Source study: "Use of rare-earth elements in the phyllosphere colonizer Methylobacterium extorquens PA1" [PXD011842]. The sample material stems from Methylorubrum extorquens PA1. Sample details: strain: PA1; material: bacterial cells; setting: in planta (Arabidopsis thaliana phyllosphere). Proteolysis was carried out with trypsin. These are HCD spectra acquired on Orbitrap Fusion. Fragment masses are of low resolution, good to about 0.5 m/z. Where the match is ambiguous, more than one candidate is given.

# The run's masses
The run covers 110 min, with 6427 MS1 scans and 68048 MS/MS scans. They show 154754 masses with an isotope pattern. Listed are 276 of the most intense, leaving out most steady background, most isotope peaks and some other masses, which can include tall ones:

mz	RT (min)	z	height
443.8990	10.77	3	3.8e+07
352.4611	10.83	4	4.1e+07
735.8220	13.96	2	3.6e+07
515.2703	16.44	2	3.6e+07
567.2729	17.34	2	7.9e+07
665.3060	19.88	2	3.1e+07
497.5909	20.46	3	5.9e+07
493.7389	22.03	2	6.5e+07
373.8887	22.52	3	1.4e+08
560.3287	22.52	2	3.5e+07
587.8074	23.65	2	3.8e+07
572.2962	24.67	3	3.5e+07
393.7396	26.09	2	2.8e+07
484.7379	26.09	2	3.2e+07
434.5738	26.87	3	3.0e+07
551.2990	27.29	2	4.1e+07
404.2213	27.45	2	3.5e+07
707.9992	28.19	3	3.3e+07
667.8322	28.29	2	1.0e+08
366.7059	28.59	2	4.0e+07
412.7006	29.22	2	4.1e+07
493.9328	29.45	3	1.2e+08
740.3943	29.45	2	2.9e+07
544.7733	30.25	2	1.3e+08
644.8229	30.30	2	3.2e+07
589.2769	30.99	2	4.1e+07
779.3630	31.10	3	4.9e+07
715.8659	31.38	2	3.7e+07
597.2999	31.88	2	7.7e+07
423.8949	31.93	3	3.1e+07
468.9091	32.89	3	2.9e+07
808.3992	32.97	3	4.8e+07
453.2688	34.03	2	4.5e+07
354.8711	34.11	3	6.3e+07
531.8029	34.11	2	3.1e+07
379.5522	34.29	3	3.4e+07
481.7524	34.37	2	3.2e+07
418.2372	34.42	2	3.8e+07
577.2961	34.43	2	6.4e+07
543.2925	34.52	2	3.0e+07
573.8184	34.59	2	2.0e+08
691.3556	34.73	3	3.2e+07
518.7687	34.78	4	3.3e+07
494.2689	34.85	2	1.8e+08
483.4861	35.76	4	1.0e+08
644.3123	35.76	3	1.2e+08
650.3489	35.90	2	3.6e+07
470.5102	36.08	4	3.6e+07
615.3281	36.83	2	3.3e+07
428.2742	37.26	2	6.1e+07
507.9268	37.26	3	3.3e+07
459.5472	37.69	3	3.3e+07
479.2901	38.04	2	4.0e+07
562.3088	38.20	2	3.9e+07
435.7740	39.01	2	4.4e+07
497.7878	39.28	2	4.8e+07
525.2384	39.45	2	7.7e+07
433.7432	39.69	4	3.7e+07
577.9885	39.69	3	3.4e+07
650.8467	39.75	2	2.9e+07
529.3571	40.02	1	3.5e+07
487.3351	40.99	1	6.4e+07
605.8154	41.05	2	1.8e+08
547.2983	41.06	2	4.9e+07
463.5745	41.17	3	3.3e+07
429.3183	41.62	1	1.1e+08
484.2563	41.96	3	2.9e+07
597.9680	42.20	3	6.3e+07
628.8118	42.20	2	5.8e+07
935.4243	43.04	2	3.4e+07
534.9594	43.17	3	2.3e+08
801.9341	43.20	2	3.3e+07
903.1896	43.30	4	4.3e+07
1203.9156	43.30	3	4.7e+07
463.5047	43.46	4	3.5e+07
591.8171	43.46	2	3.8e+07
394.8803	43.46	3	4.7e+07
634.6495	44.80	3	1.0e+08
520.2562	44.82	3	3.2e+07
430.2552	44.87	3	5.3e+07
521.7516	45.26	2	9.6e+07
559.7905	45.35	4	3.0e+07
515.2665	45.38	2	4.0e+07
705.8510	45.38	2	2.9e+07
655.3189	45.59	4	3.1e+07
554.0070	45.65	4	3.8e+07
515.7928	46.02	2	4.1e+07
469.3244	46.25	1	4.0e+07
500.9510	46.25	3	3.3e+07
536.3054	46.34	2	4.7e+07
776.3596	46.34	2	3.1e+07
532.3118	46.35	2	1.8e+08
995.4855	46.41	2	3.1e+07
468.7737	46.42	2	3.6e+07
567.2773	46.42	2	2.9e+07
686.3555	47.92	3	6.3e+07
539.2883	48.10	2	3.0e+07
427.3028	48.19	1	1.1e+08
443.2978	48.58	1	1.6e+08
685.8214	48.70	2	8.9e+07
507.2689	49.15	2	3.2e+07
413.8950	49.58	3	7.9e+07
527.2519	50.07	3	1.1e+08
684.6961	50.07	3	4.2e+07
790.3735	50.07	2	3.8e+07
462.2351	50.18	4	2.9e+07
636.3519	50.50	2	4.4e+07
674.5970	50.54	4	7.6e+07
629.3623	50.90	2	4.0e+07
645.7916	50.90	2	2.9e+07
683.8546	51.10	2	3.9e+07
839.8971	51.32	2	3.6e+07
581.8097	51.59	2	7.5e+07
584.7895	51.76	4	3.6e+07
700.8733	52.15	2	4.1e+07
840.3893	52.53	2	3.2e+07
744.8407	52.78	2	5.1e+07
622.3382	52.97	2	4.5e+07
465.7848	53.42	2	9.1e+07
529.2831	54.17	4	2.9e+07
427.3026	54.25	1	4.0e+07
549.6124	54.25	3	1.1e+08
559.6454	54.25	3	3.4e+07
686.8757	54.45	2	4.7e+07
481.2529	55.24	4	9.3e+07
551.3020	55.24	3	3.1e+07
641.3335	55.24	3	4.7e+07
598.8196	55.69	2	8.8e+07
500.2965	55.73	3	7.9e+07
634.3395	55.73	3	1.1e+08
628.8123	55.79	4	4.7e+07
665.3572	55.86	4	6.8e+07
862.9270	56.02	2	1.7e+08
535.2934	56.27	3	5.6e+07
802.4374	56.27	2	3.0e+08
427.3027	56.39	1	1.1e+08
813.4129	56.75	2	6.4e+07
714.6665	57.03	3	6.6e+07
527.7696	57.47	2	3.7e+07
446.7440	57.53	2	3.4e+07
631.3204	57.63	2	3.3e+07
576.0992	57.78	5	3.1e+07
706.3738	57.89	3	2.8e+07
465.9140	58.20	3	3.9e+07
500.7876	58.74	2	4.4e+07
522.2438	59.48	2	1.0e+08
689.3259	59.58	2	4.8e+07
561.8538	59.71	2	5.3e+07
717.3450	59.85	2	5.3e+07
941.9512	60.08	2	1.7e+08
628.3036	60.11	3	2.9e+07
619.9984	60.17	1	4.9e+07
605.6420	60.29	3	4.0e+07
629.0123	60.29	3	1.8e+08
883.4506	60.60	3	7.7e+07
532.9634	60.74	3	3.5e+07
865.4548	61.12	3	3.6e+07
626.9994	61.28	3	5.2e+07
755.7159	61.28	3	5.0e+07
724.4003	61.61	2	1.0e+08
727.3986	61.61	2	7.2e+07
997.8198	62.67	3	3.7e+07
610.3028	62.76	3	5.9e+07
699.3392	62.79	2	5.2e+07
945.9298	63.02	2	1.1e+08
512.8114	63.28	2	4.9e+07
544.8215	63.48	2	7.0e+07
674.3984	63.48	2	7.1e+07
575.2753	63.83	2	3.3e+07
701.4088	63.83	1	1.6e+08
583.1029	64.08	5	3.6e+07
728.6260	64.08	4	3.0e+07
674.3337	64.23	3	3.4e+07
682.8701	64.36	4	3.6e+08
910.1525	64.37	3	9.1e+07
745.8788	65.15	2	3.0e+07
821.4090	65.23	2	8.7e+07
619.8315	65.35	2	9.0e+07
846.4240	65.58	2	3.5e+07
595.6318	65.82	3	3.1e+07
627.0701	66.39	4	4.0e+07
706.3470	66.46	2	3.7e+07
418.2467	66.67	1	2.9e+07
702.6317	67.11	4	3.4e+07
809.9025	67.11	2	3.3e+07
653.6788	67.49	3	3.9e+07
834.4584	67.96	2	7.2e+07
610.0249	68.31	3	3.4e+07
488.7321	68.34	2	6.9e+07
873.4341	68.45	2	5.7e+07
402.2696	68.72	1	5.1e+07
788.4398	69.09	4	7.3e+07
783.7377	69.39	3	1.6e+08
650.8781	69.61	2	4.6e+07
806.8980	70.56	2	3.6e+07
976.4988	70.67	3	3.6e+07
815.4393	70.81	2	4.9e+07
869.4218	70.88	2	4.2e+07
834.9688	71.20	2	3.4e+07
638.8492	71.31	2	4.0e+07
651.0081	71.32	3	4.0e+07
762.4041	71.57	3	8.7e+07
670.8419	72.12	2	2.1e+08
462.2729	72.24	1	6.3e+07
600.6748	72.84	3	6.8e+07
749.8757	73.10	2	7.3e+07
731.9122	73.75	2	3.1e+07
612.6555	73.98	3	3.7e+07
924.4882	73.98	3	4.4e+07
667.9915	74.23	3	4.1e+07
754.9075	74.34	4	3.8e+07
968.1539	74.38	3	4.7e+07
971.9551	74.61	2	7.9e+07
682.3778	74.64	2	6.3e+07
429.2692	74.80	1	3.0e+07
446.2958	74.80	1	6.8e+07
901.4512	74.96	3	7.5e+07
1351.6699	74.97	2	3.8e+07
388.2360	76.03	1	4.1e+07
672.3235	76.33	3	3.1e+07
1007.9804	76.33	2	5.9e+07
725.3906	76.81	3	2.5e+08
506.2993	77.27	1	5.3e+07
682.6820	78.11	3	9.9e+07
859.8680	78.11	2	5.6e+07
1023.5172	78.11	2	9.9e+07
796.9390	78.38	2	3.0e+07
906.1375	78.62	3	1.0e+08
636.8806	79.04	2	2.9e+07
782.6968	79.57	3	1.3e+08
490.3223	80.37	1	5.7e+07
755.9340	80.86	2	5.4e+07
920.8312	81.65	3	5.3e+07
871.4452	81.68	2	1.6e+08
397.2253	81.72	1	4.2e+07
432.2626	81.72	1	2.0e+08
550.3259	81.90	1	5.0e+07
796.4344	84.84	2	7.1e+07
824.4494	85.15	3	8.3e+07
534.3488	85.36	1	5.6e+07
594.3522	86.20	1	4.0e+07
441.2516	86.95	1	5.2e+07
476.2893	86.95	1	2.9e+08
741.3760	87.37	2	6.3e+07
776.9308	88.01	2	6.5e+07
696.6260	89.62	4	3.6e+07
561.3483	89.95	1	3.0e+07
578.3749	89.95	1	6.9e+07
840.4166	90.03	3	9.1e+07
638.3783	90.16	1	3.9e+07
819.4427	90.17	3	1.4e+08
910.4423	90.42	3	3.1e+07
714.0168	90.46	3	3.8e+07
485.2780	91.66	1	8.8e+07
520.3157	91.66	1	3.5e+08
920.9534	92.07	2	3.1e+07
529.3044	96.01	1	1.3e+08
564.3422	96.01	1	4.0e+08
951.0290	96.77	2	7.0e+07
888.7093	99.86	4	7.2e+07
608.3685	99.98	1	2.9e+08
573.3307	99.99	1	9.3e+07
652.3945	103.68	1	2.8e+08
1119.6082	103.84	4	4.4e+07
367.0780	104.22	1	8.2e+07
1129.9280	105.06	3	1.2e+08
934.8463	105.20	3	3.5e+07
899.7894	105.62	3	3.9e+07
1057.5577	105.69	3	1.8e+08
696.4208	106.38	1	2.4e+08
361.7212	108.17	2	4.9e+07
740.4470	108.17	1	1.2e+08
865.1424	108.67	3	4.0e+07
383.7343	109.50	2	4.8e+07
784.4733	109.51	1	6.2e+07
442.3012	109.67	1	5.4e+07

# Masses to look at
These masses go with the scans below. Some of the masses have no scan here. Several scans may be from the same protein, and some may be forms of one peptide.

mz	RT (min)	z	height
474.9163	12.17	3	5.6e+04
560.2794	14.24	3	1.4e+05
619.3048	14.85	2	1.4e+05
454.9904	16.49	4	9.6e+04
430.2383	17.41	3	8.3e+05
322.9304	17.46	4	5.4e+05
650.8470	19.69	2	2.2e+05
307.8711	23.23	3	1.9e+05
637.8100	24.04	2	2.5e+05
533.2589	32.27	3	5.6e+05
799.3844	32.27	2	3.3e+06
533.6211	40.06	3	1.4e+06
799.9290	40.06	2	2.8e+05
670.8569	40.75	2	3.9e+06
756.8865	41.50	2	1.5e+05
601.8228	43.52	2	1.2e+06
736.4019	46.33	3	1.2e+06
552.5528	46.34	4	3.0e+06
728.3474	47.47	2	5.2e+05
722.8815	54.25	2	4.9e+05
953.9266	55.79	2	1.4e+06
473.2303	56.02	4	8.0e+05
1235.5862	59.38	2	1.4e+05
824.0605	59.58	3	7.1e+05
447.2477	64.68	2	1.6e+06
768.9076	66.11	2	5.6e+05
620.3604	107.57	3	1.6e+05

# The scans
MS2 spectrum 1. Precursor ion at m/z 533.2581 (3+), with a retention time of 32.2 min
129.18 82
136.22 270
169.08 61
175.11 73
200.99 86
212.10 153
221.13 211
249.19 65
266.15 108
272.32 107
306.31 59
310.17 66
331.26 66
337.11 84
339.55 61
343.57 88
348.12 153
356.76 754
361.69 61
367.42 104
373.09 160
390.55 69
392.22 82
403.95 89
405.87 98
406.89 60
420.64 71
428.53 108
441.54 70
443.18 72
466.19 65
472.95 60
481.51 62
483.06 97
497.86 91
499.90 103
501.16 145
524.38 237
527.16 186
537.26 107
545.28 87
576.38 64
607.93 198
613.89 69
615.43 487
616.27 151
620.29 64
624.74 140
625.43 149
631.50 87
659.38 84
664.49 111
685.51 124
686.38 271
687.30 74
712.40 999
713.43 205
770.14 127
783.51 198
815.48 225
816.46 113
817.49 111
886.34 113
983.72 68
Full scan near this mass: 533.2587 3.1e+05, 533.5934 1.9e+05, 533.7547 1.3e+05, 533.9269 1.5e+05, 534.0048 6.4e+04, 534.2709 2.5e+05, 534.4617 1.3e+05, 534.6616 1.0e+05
Fragment annotation: 175.11: y1 +R; 272.32: y2 +P; 373.09: y3 +T; 501.16: y4 +Q; 615.43: y5 +N; 712.40: y6 +P; 356.76: y6++; 783.51: y7 +A; 392.22: y7++; 576.38: y11++; 624.74: y12++ +P; 221.13: b2 +YG; 686.38: b7; 343.57: b7++; 815.48: b8 +E; 886.34: b9 +A; 136.22: Imm-Y; 616.27: y5 isotope; 687.30: b7 isotope; 713.43: y6 isotope; 816.46: b8 isotope
Call: YGEPPAAEAPNQTPR (almost certain, 99%)

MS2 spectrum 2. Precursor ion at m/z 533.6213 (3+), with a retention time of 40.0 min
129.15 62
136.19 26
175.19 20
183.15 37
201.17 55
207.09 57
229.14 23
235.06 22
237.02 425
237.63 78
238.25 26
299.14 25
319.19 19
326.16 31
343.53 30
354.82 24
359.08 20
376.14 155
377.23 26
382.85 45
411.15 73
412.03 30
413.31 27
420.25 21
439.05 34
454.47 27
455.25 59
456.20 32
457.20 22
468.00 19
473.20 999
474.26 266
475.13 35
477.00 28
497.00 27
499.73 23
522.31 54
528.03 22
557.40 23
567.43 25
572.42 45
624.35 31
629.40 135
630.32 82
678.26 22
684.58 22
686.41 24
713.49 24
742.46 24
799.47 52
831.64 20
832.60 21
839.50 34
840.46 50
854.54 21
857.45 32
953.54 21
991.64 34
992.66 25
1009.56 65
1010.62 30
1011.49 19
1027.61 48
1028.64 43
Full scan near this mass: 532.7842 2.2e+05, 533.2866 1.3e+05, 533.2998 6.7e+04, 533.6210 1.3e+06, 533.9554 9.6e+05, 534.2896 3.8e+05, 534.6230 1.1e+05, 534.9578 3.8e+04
Fragment annotation: 175.19: y1 +R; 319.19: y3 +GS; 376.14: y4 +G; 473.20: y5 +P; 572.42: y6 +V; 629.40: y7 +G; 742.46: y8 +L; 799.47: y9 +G; 229.14: b2 +EV; 713.49: b6; 857.45: b8 +SG; 1027.61: b10 +LG; 326.16: b3-H2O; 839.50: b8-H2O; 840.46: b8-NH3; 953.54: b9-NH3; 1009.56: b10-H2O; 201.17: a2; 237.02: b4++ or y5++; 377.23: y4 isotope; 474.26: y5 isotope; 1010.62: b10-H2O isotope
Call: EVDKLQSGLGVPGGSR (almost certain, 99%)

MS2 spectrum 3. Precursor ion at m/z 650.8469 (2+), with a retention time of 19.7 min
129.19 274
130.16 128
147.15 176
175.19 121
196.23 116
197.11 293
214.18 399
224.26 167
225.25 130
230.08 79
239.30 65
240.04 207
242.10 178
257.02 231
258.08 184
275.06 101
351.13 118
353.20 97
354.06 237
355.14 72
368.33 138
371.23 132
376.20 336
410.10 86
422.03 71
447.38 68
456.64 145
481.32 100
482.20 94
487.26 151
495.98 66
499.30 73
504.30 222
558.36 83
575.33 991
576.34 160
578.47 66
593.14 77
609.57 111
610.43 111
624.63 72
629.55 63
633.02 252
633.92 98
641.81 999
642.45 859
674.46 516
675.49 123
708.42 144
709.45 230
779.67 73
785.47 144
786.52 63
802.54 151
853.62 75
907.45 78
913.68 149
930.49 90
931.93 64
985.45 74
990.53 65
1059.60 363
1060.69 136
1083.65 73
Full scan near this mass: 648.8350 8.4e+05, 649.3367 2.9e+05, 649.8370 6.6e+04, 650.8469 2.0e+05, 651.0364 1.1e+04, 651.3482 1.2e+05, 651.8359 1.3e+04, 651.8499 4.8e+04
Fragment annotation: 147.15: y1 +K; 275.06: y2 +Q; 376.20: y3 +T; 504.30: y4 +Q; 575.33: y5 +A; 674.46: y6 +V; 802.54: y7 +Q; 930.49: y8 +Q; 1059.60: y9 +E; 242.10: b2 +QL; 371.23: b3 +E; 499.30: b4 +Q; 487.26: y4-NH3; 785.47: y7-NH3; 224.26: b2-H2O; 353.20: b3-H2O; 481.32: b4-H2O; 708.42: b6-H2O; 709.45: b6-NH3; 907.45: b8-H2O; 214.18: a2; 641.81: p-H2O++; 576.34: y5 isotope; 675.49: y6 isotope; 786.52: y7-NH3 isotope; 1060.69: y9 isotope
Call: QLEQQVAQTQK (almost certain, 99%)

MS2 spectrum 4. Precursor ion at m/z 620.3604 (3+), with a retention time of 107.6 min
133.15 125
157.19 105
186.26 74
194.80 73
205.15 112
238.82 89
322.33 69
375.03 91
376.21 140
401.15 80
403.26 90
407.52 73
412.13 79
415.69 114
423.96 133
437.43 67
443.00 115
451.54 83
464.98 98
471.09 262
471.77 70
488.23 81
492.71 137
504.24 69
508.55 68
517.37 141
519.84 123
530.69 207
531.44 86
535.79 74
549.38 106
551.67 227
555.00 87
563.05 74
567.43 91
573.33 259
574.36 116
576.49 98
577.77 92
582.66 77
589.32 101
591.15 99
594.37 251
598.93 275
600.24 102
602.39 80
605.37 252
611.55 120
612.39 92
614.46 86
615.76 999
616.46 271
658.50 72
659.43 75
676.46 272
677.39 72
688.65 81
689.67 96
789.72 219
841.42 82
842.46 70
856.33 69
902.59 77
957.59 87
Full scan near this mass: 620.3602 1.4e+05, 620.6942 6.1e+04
Fragment annotation: 504.24: y5; 605.37: y6 +T; 676.46: y7 +A; 902.59: y9 +LL; 589.32: b5; 957.59: b9; 535.79: b10++ +L; 659.43: y7-NH3; 376.21: y4 or b3; 614.46: p-H2O+++; 677.39: y7 isotope
Call: IFDVNVLGVLLATQAASK (highly likely, 90%)

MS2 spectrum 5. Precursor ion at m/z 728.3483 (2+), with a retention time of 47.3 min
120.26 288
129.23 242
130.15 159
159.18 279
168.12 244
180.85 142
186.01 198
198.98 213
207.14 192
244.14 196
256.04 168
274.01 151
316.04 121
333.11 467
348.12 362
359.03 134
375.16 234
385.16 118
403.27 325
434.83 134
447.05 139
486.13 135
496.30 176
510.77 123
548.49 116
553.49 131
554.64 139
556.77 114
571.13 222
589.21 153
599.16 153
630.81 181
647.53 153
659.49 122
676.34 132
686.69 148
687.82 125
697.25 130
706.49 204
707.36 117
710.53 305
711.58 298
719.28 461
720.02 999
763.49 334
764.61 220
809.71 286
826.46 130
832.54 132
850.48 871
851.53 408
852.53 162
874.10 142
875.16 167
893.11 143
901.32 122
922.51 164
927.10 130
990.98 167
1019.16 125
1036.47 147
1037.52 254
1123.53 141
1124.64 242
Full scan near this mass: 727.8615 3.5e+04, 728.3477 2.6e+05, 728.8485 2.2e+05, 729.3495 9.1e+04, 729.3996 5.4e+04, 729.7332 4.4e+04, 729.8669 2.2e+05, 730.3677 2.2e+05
Fragment annotation: 348.12: y3 +NSK; 548.49: y5 +TV; 706.49: y7 +SA; 763.49: y8 +G; 850.48: y9 +S; 1036.47: y10 +W; 1123.53: y11 +S; 186.01: b2 +QG; 333.11: b3 +F; 168.12: b2-H2O; 316.04: b3-NH3; 403.27: b4-NH3; 589.21: b5-NH3; 676.34: b6-NH3; 719.28: p-H2O++; 120.26: Imm-F; 159.18: Imm-W; 707.36: y7 isotope; 851.53: y9 isotope
Call: QGFSWSGSATVNSK (almost certain, 99%)

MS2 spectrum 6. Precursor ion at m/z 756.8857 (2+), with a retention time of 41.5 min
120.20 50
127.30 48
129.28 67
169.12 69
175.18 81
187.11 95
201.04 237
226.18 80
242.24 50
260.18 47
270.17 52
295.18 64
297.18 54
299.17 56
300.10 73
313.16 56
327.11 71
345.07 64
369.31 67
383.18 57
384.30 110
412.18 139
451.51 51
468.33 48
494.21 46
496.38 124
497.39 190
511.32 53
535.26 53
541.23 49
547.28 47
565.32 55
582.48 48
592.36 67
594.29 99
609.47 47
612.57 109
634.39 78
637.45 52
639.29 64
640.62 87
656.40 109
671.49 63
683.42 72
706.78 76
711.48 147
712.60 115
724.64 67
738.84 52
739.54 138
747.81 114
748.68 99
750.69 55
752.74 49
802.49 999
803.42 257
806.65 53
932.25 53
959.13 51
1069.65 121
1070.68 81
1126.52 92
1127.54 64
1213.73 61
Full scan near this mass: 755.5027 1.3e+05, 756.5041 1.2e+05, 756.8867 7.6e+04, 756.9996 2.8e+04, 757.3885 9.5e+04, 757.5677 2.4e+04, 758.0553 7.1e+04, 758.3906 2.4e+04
Fragment annotation: 175.18: y1 +R; 547.28: y5; 634.39: y6 +S; 802.49: y8 +PA; 451.51: y9++ +V; 1069.65: y11 +PA; 1126.52: y12 +G; 1213.73: y13 +S; 201.04: b2 +AE; 300.10: b3 +V; 541.23: b6 +SGP; 612.57: b7 +A; 711.48: b8 +V; 369.31: b4-H2O; 594.29: b7-H2O; 683.42: a8; 747.81: p-H2O++; 803.42: y8 isotope; 1070.68: y11 isotope; 1127.54: y12 isotope
Call: AEVSGPAVPASGSIDR (almost certain, 99%)

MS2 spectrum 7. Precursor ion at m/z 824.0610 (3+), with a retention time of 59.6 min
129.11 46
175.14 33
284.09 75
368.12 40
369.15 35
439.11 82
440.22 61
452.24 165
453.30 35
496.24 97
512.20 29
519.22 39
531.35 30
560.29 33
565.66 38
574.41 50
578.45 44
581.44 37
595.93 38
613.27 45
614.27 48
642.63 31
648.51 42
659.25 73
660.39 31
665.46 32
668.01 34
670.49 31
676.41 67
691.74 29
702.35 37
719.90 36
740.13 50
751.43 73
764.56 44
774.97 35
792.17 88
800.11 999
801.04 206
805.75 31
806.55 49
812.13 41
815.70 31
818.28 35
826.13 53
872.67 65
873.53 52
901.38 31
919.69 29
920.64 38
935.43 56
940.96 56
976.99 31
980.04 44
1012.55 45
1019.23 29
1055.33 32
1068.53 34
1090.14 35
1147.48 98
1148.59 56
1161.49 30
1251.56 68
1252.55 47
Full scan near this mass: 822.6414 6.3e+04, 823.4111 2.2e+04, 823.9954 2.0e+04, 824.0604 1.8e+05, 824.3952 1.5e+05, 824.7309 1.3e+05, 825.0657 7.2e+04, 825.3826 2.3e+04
Fragment annotation: 175.14: y1 +R; 439.11: y3 +YT; 764.56: y6 +PID; 935.43: y8 +NG; 1147.48: y10 +PD; 751.43: y13++ +PQE; 800.11: y14++ +P; 676.41: b6; 368.12: b3-NH3; 496.24: b5-NH3; 659.25: b6-NH3; 660.39: b6-NH3 isotope
Call: QQQAGYPVPPQEPDNGPIDYTR (highly likely, 90%)

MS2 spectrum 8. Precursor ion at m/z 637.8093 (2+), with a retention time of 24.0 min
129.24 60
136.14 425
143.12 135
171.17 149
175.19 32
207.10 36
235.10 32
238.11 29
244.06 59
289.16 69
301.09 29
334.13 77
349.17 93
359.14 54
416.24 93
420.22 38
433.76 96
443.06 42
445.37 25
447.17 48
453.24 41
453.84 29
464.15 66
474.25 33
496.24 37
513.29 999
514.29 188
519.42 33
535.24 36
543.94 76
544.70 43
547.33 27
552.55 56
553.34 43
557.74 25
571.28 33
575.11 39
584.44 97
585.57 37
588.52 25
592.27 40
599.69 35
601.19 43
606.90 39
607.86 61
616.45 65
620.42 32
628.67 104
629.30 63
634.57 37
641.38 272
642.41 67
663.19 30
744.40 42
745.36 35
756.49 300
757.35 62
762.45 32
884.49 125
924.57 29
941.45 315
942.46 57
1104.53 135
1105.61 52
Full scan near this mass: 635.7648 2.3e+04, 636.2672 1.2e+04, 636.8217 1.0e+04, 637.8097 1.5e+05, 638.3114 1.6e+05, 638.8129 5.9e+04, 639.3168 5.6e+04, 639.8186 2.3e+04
Fragment annotation: 175.19: y1 +R; 359.14: y3 +PS; 416.24: y4 +G; 513.29: y5 +P; 584.44: y6 +A; 641.38: y7 +G; 756.49: y8 +D; 884.49: y9 +Q; 941.45: y10 +G; 1104.53: y11 +Y; 171.17: b2 +VA; 334.13: b3 +Y; 519.42: b5 +GQ; 762.45: b8 +DGA; 496.24: y5-NH3; 433.76: y9-H2O++; 744.40: b8-H2O; 143.12: a2; 628.67: p-H2O++; 136.14: Imm-Y; 514.29: y5 isotope; 585.57: y6 isotope; 642.41: y7 isotope; 757.35: y8 isotope; 942.46: y10 isotope; 1105.61: y11 isotope
Call: VAYGQDGAPGPSR (almost certain, 99%)

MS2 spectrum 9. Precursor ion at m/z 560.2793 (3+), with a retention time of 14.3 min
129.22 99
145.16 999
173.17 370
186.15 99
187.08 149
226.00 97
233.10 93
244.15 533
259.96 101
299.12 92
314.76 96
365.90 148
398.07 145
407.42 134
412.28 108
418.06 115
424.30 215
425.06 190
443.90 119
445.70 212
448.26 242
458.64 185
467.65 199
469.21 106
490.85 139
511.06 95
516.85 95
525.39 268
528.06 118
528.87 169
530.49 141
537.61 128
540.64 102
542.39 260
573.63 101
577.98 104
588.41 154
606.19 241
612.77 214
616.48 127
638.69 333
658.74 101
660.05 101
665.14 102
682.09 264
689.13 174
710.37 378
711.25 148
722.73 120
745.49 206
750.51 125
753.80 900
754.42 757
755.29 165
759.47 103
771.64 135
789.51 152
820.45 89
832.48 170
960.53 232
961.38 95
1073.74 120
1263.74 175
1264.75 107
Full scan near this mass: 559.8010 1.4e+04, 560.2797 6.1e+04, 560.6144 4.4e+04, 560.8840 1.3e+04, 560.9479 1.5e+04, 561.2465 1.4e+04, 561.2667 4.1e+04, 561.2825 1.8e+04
Fragment annotation: 244.15: y2 +PK; 616.48: y5 +RSE; 745.49: y6 +E; 832.48: y7 +S; 960.53: y9 +GA; 1073.74: y10 +I; 537.61: y10++; 638.69: y12++ +TT; 682.09: y13++ +S; 710.37: y14++ +G; 753.80: y15++ +S; 789.51: y16++ +A; 173.17: b2 +TA; 606.19: b7; 424.30: b10++ +IGA; 145.16: a2; 961.38: y9 isotope
Call: TASGSTTIGASERSEPK (almost certain, 99%)

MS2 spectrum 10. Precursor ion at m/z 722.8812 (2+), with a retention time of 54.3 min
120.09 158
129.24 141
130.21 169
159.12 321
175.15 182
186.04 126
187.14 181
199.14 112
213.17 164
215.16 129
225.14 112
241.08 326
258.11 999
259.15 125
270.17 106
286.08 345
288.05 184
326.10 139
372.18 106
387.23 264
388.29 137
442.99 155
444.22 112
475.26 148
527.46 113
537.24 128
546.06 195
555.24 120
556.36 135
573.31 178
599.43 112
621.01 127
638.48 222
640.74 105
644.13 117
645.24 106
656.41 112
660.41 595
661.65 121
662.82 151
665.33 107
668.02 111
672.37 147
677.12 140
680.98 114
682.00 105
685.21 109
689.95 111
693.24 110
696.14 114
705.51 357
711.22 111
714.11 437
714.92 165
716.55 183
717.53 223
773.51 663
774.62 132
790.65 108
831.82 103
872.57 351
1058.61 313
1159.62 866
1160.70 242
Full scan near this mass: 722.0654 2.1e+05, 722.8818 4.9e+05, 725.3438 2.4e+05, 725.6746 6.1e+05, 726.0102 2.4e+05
Fragment annotation: 175.15: y1 +R; 388.29: y4 +GGV; 475.26: y5 +S; 660.41: y7 +NA; 773.51: y8 +I; 872.57: y9 +V; 1058.61: y11 +GE; 1159.62: y12 +T; 286.08: b2 +WV; 387.23: b3 +T; 444.22: b4 +G; 573.31: b5 +E; 672.37: b6 +V; 555.24: b5-H2O; 258.11: a2; 714.11: p-H2O++; 774.62: y8 isotope; 1160.70: y12 isotope
Call: WVTGEVINASGGVR (almost certain, 99%)

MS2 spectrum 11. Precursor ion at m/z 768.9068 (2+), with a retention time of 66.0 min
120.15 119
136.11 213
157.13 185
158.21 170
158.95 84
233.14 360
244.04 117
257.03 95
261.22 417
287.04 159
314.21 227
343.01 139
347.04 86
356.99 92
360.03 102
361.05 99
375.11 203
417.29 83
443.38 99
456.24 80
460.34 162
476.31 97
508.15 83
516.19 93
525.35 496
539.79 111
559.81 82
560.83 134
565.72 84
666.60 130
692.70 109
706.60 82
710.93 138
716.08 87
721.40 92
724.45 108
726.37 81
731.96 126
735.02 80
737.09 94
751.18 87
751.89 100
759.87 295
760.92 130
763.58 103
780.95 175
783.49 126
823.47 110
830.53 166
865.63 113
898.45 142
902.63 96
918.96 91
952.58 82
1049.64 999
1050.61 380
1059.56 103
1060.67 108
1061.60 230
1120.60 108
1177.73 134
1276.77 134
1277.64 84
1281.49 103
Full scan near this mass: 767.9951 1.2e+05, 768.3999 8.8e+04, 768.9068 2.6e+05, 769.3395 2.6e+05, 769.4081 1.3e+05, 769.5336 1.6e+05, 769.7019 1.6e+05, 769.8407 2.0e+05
Fragment annotation: 508.15: y4; 724.45: y6 +SE; 823.47: y7 +V; 952.58: y8 +E; 1049.64: y9 +P; 525.35: y9++; 1120.60: y10 +A; 560.83: y10++; 1177.73: y11 +G; 1276.77: y12 +V; 261.22: b2 +IF; 417.29: b4 +VG; 157.13: y1-H2O; 233.14: a2; 460.34: a5; 759.87: p-H2O++; 120.15: Imm-F; 136.11: Imm-Y; 1050.61: y9 isotope; 1277.64: y12 isotope
Call: IFVGAPEVSEAVYR (almost certain, 99%)

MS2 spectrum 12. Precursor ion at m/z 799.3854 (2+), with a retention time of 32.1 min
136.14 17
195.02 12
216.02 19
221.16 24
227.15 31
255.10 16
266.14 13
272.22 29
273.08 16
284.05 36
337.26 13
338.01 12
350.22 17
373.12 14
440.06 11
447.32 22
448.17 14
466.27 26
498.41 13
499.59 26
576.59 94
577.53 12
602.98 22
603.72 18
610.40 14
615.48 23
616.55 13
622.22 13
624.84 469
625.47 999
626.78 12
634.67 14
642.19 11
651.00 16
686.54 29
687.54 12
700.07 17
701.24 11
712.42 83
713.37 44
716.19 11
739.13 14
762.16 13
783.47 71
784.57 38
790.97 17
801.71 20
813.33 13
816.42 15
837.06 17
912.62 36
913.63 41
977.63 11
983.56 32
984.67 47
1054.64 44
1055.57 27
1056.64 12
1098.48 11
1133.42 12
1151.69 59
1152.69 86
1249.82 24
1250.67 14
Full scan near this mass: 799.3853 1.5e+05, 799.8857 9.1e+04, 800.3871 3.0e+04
The same neutral mass as scan 1, at another charge and at about the same time. Shared peaks include that scan's b2, b7, y2, y6, y7, y11++ and y12++.
Fragment annotation: 272.22: y2 +PR; 712.42: y6; 783.47: y7 +A; 912.62: y8 +E; 1054.64: y10 +AA; 1151.69: y11 +P; 576.59: y11++; 624.84: y12++ +P; 221.16: b2 +YG; 447.32: b4 +EP; 686.54: b7 +PAA; 687.54: b7 isotope; 713.37: y6 isotope; 784.57: y7 isotope; 1055.57: y10 isotope
Call: YGEPPAAEAPNQTPR (almost certain, 99%)

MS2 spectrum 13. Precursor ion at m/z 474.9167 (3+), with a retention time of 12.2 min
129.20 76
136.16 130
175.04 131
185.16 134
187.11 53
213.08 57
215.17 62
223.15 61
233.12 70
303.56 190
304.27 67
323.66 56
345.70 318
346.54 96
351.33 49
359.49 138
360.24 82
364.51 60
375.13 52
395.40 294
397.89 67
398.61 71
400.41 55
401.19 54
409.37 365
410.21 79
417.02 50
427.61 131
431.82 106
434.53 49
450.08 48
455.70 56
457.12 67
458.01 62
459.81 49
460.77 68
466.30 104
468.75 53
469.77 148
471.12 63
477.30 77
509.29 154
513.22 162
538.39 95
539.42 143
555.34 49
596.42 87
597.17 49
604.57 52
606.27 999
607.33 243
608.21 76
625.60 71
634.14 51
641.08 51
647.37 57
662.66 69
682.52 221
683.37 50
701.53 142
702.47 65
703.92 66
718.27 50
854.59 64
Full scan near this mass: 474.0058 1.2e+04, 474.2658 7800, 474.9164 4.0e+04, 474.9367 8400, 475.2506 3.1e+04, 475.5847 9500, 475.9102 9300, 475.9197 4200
Fragment annotation: 175.04: y1 +R; 509.29: y4 +YNG; 606.27: y5 +P; 303.56: y5++; 555.34: b5; 718.27: b6 +Y; 409.37: b7++ +V; 539.42: b9++ +PY; 596.42: b10++ +N; 538.39: b5-NH3; 129.20: a1; 136.16: Imm-Y; 607.33: y5 isotope
Call: RRGGQYVPYNGR (almost certain, 99%)

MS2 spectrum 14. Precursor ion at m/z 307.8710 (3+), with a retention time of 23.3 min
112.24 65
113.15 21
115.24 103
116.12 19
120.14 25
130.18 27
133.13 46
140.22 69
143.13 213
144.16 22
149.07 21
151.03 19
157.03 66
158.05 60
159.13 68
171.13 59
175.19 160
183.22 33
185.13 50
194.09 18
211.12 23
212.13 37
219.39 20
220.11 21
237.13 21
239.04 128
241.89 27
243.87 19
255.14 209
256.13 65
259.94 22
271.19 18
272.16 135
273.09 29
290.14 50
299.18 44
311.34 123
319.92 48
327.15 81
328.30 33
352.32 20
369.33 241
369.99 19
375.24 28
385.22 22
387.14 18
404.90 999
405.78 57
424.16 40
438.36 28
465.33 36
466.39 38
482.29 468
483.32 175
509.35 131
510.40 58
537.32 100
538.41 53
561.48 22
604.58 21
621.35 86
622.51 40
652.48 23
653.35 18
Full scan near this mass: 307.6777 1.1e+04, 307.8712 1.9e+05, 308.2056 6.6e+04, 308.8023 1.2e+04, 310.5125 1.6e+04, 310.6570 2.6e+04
Fragment annotation: 175.19: y1 +R; 272.16: y2 +P; 385.22: y3 +I; 482.29: y4 +P; 369.33: y6++ +VR; 404.90: y7++ +A; 185.13: b2 +IA; 537.32: b5 +VRP; 255.14: y2-NH3; 621.35: y5-NH3; 483.32: y4 isotope; 622.51: y5-NH3 isotope
Call: IAVRPIPR (almost certain, 99%)

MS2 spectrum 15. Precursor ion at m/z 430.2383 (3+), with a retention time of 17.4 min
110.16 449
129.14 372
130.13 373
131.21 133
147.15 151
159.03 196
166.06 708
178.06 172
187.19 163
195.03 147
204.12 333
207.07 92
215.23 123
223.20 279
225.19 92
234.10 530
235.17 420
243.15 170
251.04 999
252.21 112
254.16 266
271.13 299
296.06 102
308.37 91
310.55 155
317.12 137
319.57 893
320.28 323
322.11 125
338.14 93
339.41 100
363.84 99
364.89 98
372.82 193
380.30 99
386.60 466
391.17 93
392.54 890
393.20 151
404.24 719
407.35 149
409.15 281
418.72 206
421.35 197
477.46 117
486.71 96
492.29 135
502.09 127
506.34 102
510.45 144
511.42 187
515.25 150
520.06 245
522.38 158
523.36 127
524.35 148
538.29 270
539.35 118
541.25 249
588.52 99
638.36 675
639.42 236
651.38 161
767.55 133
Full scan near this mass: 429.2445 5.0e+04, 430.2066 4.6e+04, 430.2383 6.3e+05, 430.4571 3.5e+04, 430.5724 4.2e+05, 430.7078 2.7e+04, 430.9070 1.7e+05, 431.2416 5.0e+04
Fragment annotation: 147.15: y1 +K; 204.12: y2 +G; 404.24: y4 +SI; 541.25: y5 +H; 271.13: y5++; 638.36: y6 +P; 319.57: y6++; 588.52: y11++; 392.54: y11+++; 251.04: b2 +IH; 409.15: b4 +GT; 651.38: b6 +LE; 486.71: b9++ +PHS; 129.14: y1-H2O; 391.17: b4-H2O; 317.12: y3 or b6-H2O++; 110.16: Imm-H; 639.42: y6 isotope
Call: IHGTLEPHSIGK (almost certain, 99%)

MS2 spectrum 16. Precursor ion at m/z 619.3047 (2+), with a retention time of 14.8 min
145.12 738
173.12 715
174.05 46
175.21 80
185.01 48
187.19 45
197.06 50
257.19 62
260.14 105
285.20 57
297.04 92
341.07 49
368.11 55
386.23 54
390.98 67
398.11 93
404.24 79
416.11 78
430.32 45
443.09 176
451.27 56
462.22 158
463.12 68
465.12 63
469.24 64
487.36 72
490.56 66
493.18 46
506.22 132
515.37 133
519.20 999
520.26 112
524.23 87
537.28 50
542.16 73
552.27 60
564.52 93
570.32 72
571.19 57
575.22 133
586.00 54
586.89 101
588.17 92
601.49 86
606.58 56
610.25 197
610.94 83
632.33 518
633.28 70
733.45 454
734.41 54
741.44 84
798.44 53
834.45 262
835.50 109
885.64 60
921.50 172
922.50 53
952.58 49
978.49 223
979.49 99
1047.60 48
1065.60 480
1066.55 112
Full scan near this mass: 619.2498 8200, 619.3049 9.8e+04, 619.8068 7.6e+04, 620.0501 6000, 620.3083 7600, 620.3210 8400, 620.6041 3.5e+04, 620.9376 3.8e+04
Compared with scan 9, this peptide measures about 441.22 Da lighter. Recurring here: that scan's b2. Moved by the same mass: scan 9's y5 to 175.21 (y1 here), y9 to 519.20 (y5 here), y10 to 632.33 (y6 here).
Fragment annotation: 175.21: y1 +R; 462.22: y4 +ASE; 519.20: y5 +G; 632.33: y6 +I; 733.45: y7 +T; 834.45: y8 +T; 921.50: y9 +S; 978.49: y10 +G; 1065.60: y11 +S; 173.12: b2 +TA; 260.14: b3 +S; 404.24: b5 +GS; 1047.60: y11-H2O; 524.23: y11-H2O++; 386.23: b5-H2O; 487.36: b6-H2O; 145.12: a2; 610.25: p-H2O++; 463.12: y4 isotope; 520.26: y5 isotope; 633.28: y6 isotope; 734.41: y7 isotope; 835.50: y8 isotope; 922.50: y9 isotope; 979.49: y10 isotope; 1066.55: y11 isotope
Call: TASGSTTIGASER (almost certain, 99%)

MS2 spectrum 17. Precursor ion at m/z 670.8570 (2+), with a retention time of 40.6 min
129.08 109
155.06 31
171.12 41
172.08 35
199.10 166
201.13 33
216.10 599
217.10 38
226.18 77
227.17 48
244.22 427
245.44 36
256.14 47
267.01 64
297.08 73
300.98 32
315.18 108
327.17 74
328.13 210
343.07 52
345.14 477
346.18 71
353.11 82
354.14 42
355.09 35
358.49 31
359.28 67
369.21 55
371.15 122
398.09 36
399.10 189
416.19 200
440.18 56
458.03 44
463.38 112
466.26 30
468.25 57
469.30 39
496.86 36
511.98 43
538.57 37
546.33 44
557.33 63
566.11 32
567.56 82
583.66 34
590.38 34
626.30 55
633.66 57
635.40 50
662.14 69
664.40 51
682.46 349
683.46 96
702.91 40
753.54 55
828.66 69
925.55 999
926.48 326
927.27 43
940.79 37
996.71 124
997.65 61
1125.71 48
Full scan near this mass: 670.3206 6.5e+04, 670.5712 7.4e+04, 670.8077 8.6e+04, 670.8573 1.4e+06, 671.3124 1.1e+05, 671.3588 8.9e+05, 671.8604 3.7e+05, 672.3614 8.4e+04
Fragment annotation: 244.22: y2 +PK; 359.28: y3 +D; 557.33: y5 +VV; 828.66: y8 +GTI; 925.55: y9 +P; 463.38: y9++; 996.71: y10 +A; 1125.71: y11 +E; 216.10: b2 +TN; 345.14: b3 +E; 416.19: b4 +A; 129.08: y1-H2O; 226.18: y2-H2O; 440.18: y4-H2O; 753.54: y7-H2O; 199.10: b2-NH3; 327.17: b3-H2O; 328.13: b3-NH3; 399.10: b4-NH3; 926.48: y9 isotope; 997.65: y10 isotope
Call: TNEAPGTIVVDPK (almost certain, 99%)

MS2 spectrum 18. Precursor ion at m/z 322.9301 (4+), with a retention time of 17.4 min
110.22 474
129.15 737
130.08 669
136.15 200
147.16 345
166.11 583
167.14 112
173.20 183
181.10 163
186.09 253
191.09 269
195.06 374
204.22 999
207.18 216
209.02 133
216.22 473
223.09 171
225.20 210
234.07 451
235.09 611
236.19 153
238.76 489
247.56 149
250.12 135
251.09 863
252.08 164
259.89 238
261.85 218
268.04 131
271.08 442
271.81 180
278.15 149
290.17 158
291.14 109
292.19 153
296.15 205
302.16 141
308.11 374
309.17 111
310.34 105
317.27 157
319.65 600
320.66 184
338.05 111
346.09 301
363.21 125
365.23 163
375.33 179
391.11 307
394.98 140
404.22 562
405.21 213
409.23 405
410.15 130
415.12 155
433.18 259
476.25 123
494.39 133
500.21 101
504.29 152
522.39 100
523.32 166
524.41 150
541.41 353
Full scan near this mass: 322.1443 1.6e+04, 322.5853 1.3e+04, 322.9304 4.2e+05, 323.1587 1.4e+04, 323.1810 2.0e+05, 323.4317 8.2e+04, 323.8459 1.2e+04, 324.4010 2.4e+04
Same neutral mass as scan 15, at another charge and at about the same time. The peaks in common include scan 15's b2, b4, y1, y2, y4, y5 and y6++.
Fragment annotation: 147.16: y1 +K; 204.22: y2 +G; 317.27: y3 +I; 404.22: y4 +S; 541.41: y5 +H; 319.65: y6++ +P; 251.09: b2 +IH; 308.11: b3 +G; 409.23: b4 +T; 522.39: b5 +L; 261.85: b5++; 129.15: y1-H2O; 504.29: b5-H2O; 110.22: Imm-H; 405.21: y4 isotope; 410.15: b4 isotope
Call: IHGTLEPHSIGK (almost certain, 99%)

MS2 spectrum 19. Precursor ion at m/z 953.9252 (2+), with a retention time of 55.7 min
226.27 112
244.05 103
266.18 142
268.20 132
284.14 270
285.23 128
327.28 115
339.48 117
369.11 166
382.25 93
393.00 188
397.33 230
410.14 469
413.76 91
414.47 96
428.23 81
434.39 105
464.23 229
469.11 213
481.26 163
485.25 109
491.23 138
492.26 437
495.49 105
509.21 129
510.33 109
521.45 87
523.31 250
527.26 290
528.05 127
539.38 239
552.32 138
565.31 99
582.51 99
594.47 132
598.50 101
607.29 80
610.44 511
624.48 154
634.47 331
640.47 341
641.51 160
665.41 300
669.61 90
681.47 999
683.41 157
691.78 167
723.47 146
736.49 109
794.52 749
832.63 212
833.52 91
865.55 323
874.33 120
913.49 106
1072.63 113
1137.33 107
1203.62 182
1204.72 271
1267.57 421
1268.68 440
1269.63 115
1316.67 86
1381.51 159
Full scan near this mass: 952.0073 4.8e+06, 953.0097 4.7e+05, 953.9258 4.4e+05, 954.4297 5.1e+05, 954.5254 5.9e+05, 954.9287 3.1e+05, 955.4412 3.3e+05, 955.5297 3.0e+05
Fragment annotation: nothing assigned
Call: none found

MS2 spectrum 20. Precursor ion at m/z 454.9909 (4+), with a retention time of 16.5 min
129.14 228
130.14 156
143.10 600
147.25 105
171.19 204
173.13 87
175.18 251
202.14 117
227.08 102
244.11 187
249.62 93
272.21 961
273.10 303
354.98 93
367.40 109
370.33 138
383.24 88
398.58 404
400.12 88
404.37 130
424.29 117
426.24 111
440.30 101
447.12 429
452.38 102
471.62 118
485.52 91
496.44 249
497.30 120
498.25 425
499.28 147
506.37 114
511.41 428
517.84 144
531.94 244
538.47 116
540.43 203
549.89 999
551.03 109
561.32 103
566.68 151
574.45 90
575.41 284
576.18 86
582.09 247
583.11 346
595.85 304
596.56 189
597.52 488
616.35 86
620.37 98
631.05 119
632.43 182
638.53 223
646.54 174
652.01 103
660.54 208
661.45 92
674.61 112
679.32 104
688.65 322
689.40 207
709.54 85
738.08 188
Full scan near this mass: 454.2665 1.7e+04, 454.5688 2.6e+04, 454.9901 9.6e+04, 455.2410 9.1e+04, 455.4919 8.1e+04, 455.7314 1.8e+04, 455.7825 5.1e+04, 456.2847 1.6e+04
Fragment annotation: 175.18: y1 +R; 272.21: y2 +P; 498.25: y4 +PE; 511.41: y14+++; 549.89: y15+++ +D; 583.11: y16+++ +V; 171.19: b2 +AV; 496.44: b10++; 531.94: b11++ +A; 595.85: b12++ +Q; 660.54: b13++ +E; 143.10: a2; 499.28: y4 isotope
Call: AVDAGRPRPAAQEPEPR (almost certain, 99%)

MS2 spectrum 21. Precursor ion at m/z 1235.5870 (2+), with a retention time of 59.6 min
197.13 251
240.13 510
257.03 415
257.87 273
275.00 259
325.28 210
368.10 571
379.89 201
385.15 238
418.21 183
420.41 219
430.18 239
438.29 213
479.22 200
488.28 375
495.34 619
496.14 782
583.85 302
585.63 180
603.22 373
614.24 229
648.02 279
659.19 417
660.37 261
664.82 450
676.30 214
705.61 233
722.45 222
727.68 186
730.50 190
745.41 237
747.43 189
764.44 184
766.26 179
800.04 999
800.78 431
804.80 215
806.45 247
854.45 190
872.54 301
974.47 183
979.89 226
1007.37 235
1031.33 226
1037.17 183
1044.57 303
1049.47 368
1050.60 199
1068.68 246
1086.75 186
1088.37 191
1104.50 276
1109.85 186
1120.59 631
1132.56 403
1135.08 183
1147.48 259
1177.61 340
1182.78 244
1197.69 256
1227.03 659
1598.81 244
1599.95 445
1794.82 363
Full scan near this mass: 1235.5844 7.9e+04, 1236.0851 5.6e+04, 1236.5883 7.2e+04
Same neutral mass as scan 7, in a different charge state and at about the same time. The peaks in common include scan 7's b6, y6, y10 and y14++.
Fragment annotation: 764.44: y6; 1147.48: y10; 1598.81: y14; 800.04: y14++; 1794.82: y16 +PV; 979.89: y17++ +Y; 257.03: b2 +QQ; 385.15: b3 +Q; 676.30: b6 +AGY; 872.54: b8 +PV; 747.43: y6-NH3; 240.13: b2-NH3; 368.10: b3-NH3; 438.29: b4-H2O; 495.34: b5-H2O; 496.14: b5-NH3; 659.19: b6-NH3; 854.45: b8-H2O; 1049.47: b10-NH3; 745.41: a7; 1227.03: p-H2O++
Call: QQQAGYPVPPQEPDNGPIDYTR (highly likely, 90%)

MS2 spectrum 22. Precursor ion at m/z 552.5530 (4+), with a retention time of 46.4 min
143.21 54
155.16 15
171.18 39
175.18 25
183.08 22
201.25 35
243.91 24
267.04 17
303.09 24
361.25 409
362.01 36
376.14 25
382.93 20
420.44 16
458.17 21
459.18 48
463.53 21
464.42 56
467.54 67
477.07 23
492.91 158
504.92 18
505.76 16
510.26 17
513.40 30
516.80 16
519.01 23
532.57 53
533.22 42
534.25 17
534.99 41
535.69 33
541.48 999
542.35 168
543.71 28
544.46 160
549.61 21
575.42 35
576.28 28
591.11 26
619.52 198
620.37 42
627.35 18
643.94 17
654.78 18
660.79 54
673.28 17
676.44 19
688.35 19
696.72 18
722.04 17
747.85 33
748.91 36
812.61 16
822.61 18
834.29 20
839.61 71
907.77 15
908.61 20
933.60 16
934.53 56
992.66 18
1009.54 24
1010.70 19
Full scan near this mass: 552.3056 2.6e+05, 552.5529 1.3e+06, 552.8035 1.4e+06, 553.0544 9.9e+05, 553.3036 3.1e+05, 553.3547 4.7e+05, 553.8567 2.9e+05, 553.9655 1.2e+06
Fragment annotation: 175.18: y1 +R; 303.09: y3 +GA; 513.40: y5 +PL; 492.91: y10++; 541.48: y11++ +P; 361.25: y11+++; 591.11: y12++ +V; 619.52: y13++ +G; 747.85: y16++ +SGL; 1009.54: b10-H2O; 201.25: a2; 1010.70: b10-H2O isotope
Call: EVDKLQSGLGVPGGSRNPLGAR (almost certain, 99%)

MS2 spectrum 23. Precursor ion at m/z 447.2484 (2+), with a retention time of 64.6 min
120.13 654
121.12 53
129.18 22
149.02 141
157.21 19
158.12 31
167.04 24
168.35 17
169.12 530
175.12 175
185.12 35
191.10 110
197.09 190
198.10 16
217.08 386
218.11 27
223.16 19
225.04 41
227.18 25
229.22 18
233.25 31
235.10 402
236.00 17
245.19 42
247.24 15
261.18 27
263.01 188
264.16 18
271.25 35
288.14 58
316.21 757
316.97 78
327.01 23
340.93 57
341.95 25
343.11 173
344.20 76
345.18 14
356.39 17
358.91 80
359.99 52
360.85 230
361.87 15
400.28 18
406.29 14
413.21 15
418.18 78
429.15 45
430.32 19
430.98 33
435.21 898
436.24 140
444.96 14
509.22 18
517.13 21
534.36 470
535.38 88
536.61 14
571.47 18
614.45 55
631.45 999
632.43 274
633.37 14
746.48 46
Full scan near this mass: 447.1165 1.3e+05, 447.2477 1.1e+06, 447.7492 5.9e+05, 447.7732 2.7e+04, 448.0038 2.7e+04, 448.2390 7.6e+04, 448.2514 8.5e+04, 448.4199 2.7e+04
Fragment annotation: 175.12: y1 +R; 288.14: y2 +L; 435.21: y3 +F; 534.36: y4 +V; 631.45: y5 +P; 316.21: y5++; 746.48: y6 +D; 263.01: b2 +FD; 158.12: y1-NH3; 271.25: y2-NH3; 418.18: y3-NH3; 245.19: b2-H2O; 343.11: b3-NH3; 235.10: a2; 436.24: y3 isotope; 535.38: y4 isotope; 632.43: y5 isotope
Call: FDPVFLR (almost certain, 99%)

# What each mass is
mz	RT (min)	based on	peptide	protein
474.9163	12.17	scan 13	RRGGQYVPYNGR	L,D-transpeptidase (A0A1P8QLA1)
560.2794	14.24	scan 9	TASGSTTIGASERSEPK	histidine kinase (B7KPS8)
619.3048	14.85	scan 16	TASGSTTIGASER	histidine kinase (B7KPS8)
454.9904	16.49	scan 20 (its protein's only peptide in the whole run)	AVDAGRPRPAAQEPEPR	MFS transporter (A0AAX3WB28) (rests on one peptide)
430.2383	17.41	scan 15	IHGTLEPHSIGK	L,D-transpeptidase (A0A1P8QLA1)
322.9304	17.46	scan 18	IHGTLEPHSIGK	L,D-transpeptidase (A0A1P8QLA1)
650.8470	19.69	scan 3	QLEQQVAQTQK	histidine kinase (B7KPS8)
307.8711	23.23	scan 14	IAVRPIPR	histidine kinase (B7KPS8)
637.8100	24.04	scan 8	VAYGQDGAPGPSR	histidine kinase (B7KPS8)
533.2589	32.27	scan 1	YGEPPAAEAPNQTPR	L,D-transpeptidase (A0A1P8QLA1)
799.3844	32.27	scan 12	YGEPPAAEAPNQTPR	L,D-transpeptidase (A0A1P8QLA1)
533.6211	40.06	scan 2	EVDKLQSGLGVPGGSR	L,D-transpeptidase (A0A1P8QLA1)
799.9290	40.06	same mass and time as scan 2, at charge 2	EVDKLQSGLGVPGGSR	L,D-transpeptidase (A0A1P8QLA1)
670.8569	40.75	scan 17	TNEAPGTIVVDPK	L,D-transpeptidase (A0A1P8QLA1)
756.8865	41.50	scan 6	AEVSGPAVPASGSIDR	histidine kinase (B7KPS8)
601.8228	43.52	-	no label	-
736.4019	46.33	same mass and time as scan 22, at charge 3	EVDKLQSGLGVPGGSRNPLGAR	L,D-transpeptidase (A0A1P8QLA1)
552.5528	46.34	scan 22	EVDKLQSGLGVPGGSRNPLGAR	L,D-transpeptidase (A0A1P8QLA1)
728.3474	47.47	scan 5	QGFSWSGSATVNSK	L,D-transpeptidase (A0A1P8QLA1)
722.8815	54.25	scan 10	WVTGEVINASGGVR	Oxidoreductase (A0A1S1P479)
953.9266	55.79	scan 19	no label	-
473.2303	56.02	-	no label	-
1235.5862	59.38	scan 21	QQQAGYPVPPQEPDNGPIDYTR	L,D-transpeptidase (A0A1P8QLA1)
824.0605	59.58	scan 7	QQQAGYPVPPQEPDNGPIDYTR	L,D-transpeptidase (A0A1P8QLA1)
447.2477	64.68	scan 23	FDPVFLR	L,D-transpeptidase (A0A1P8QLA1)
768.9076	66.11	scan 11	IFVGAPEVSEAVYR	histidine kinase (B7KPS8)
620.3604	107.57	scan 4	IFDVNVLGVLLATQAASK	Oxidoreductase (A0A1S1P479)

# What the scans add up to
- Scans 1, 2, 5, 7, 12, 13, 15, 17, 18, 21, 22 and 23: 9 peptides of L,D-transpeptidase (KEC54_01260, A0A1P8QLA1, Methylorubrum extorquens). These scans cover residues 50-61, 88-124, 144-150, 157-169, 192-205, 227-248 and 263-274 of its 305 residues.
- Scans 3, 6, 8, 9, 11, 14 and 16: 7 peptides of histidine kinase (Mchl_2825, B7KPS8, Methylorubrum extorquens). These scans cover residues 2-17, 133-146, 180-187, 307-319, 476-486 and 731-747 of its 903 residues.
- Scans 4 and 10: 2 peptides of Oxidoreductase (BK022_03500, A0A1S1P479, Methylorubrum extorquens). These scans cover residues 111-128 and 235-248 of its 248 residues.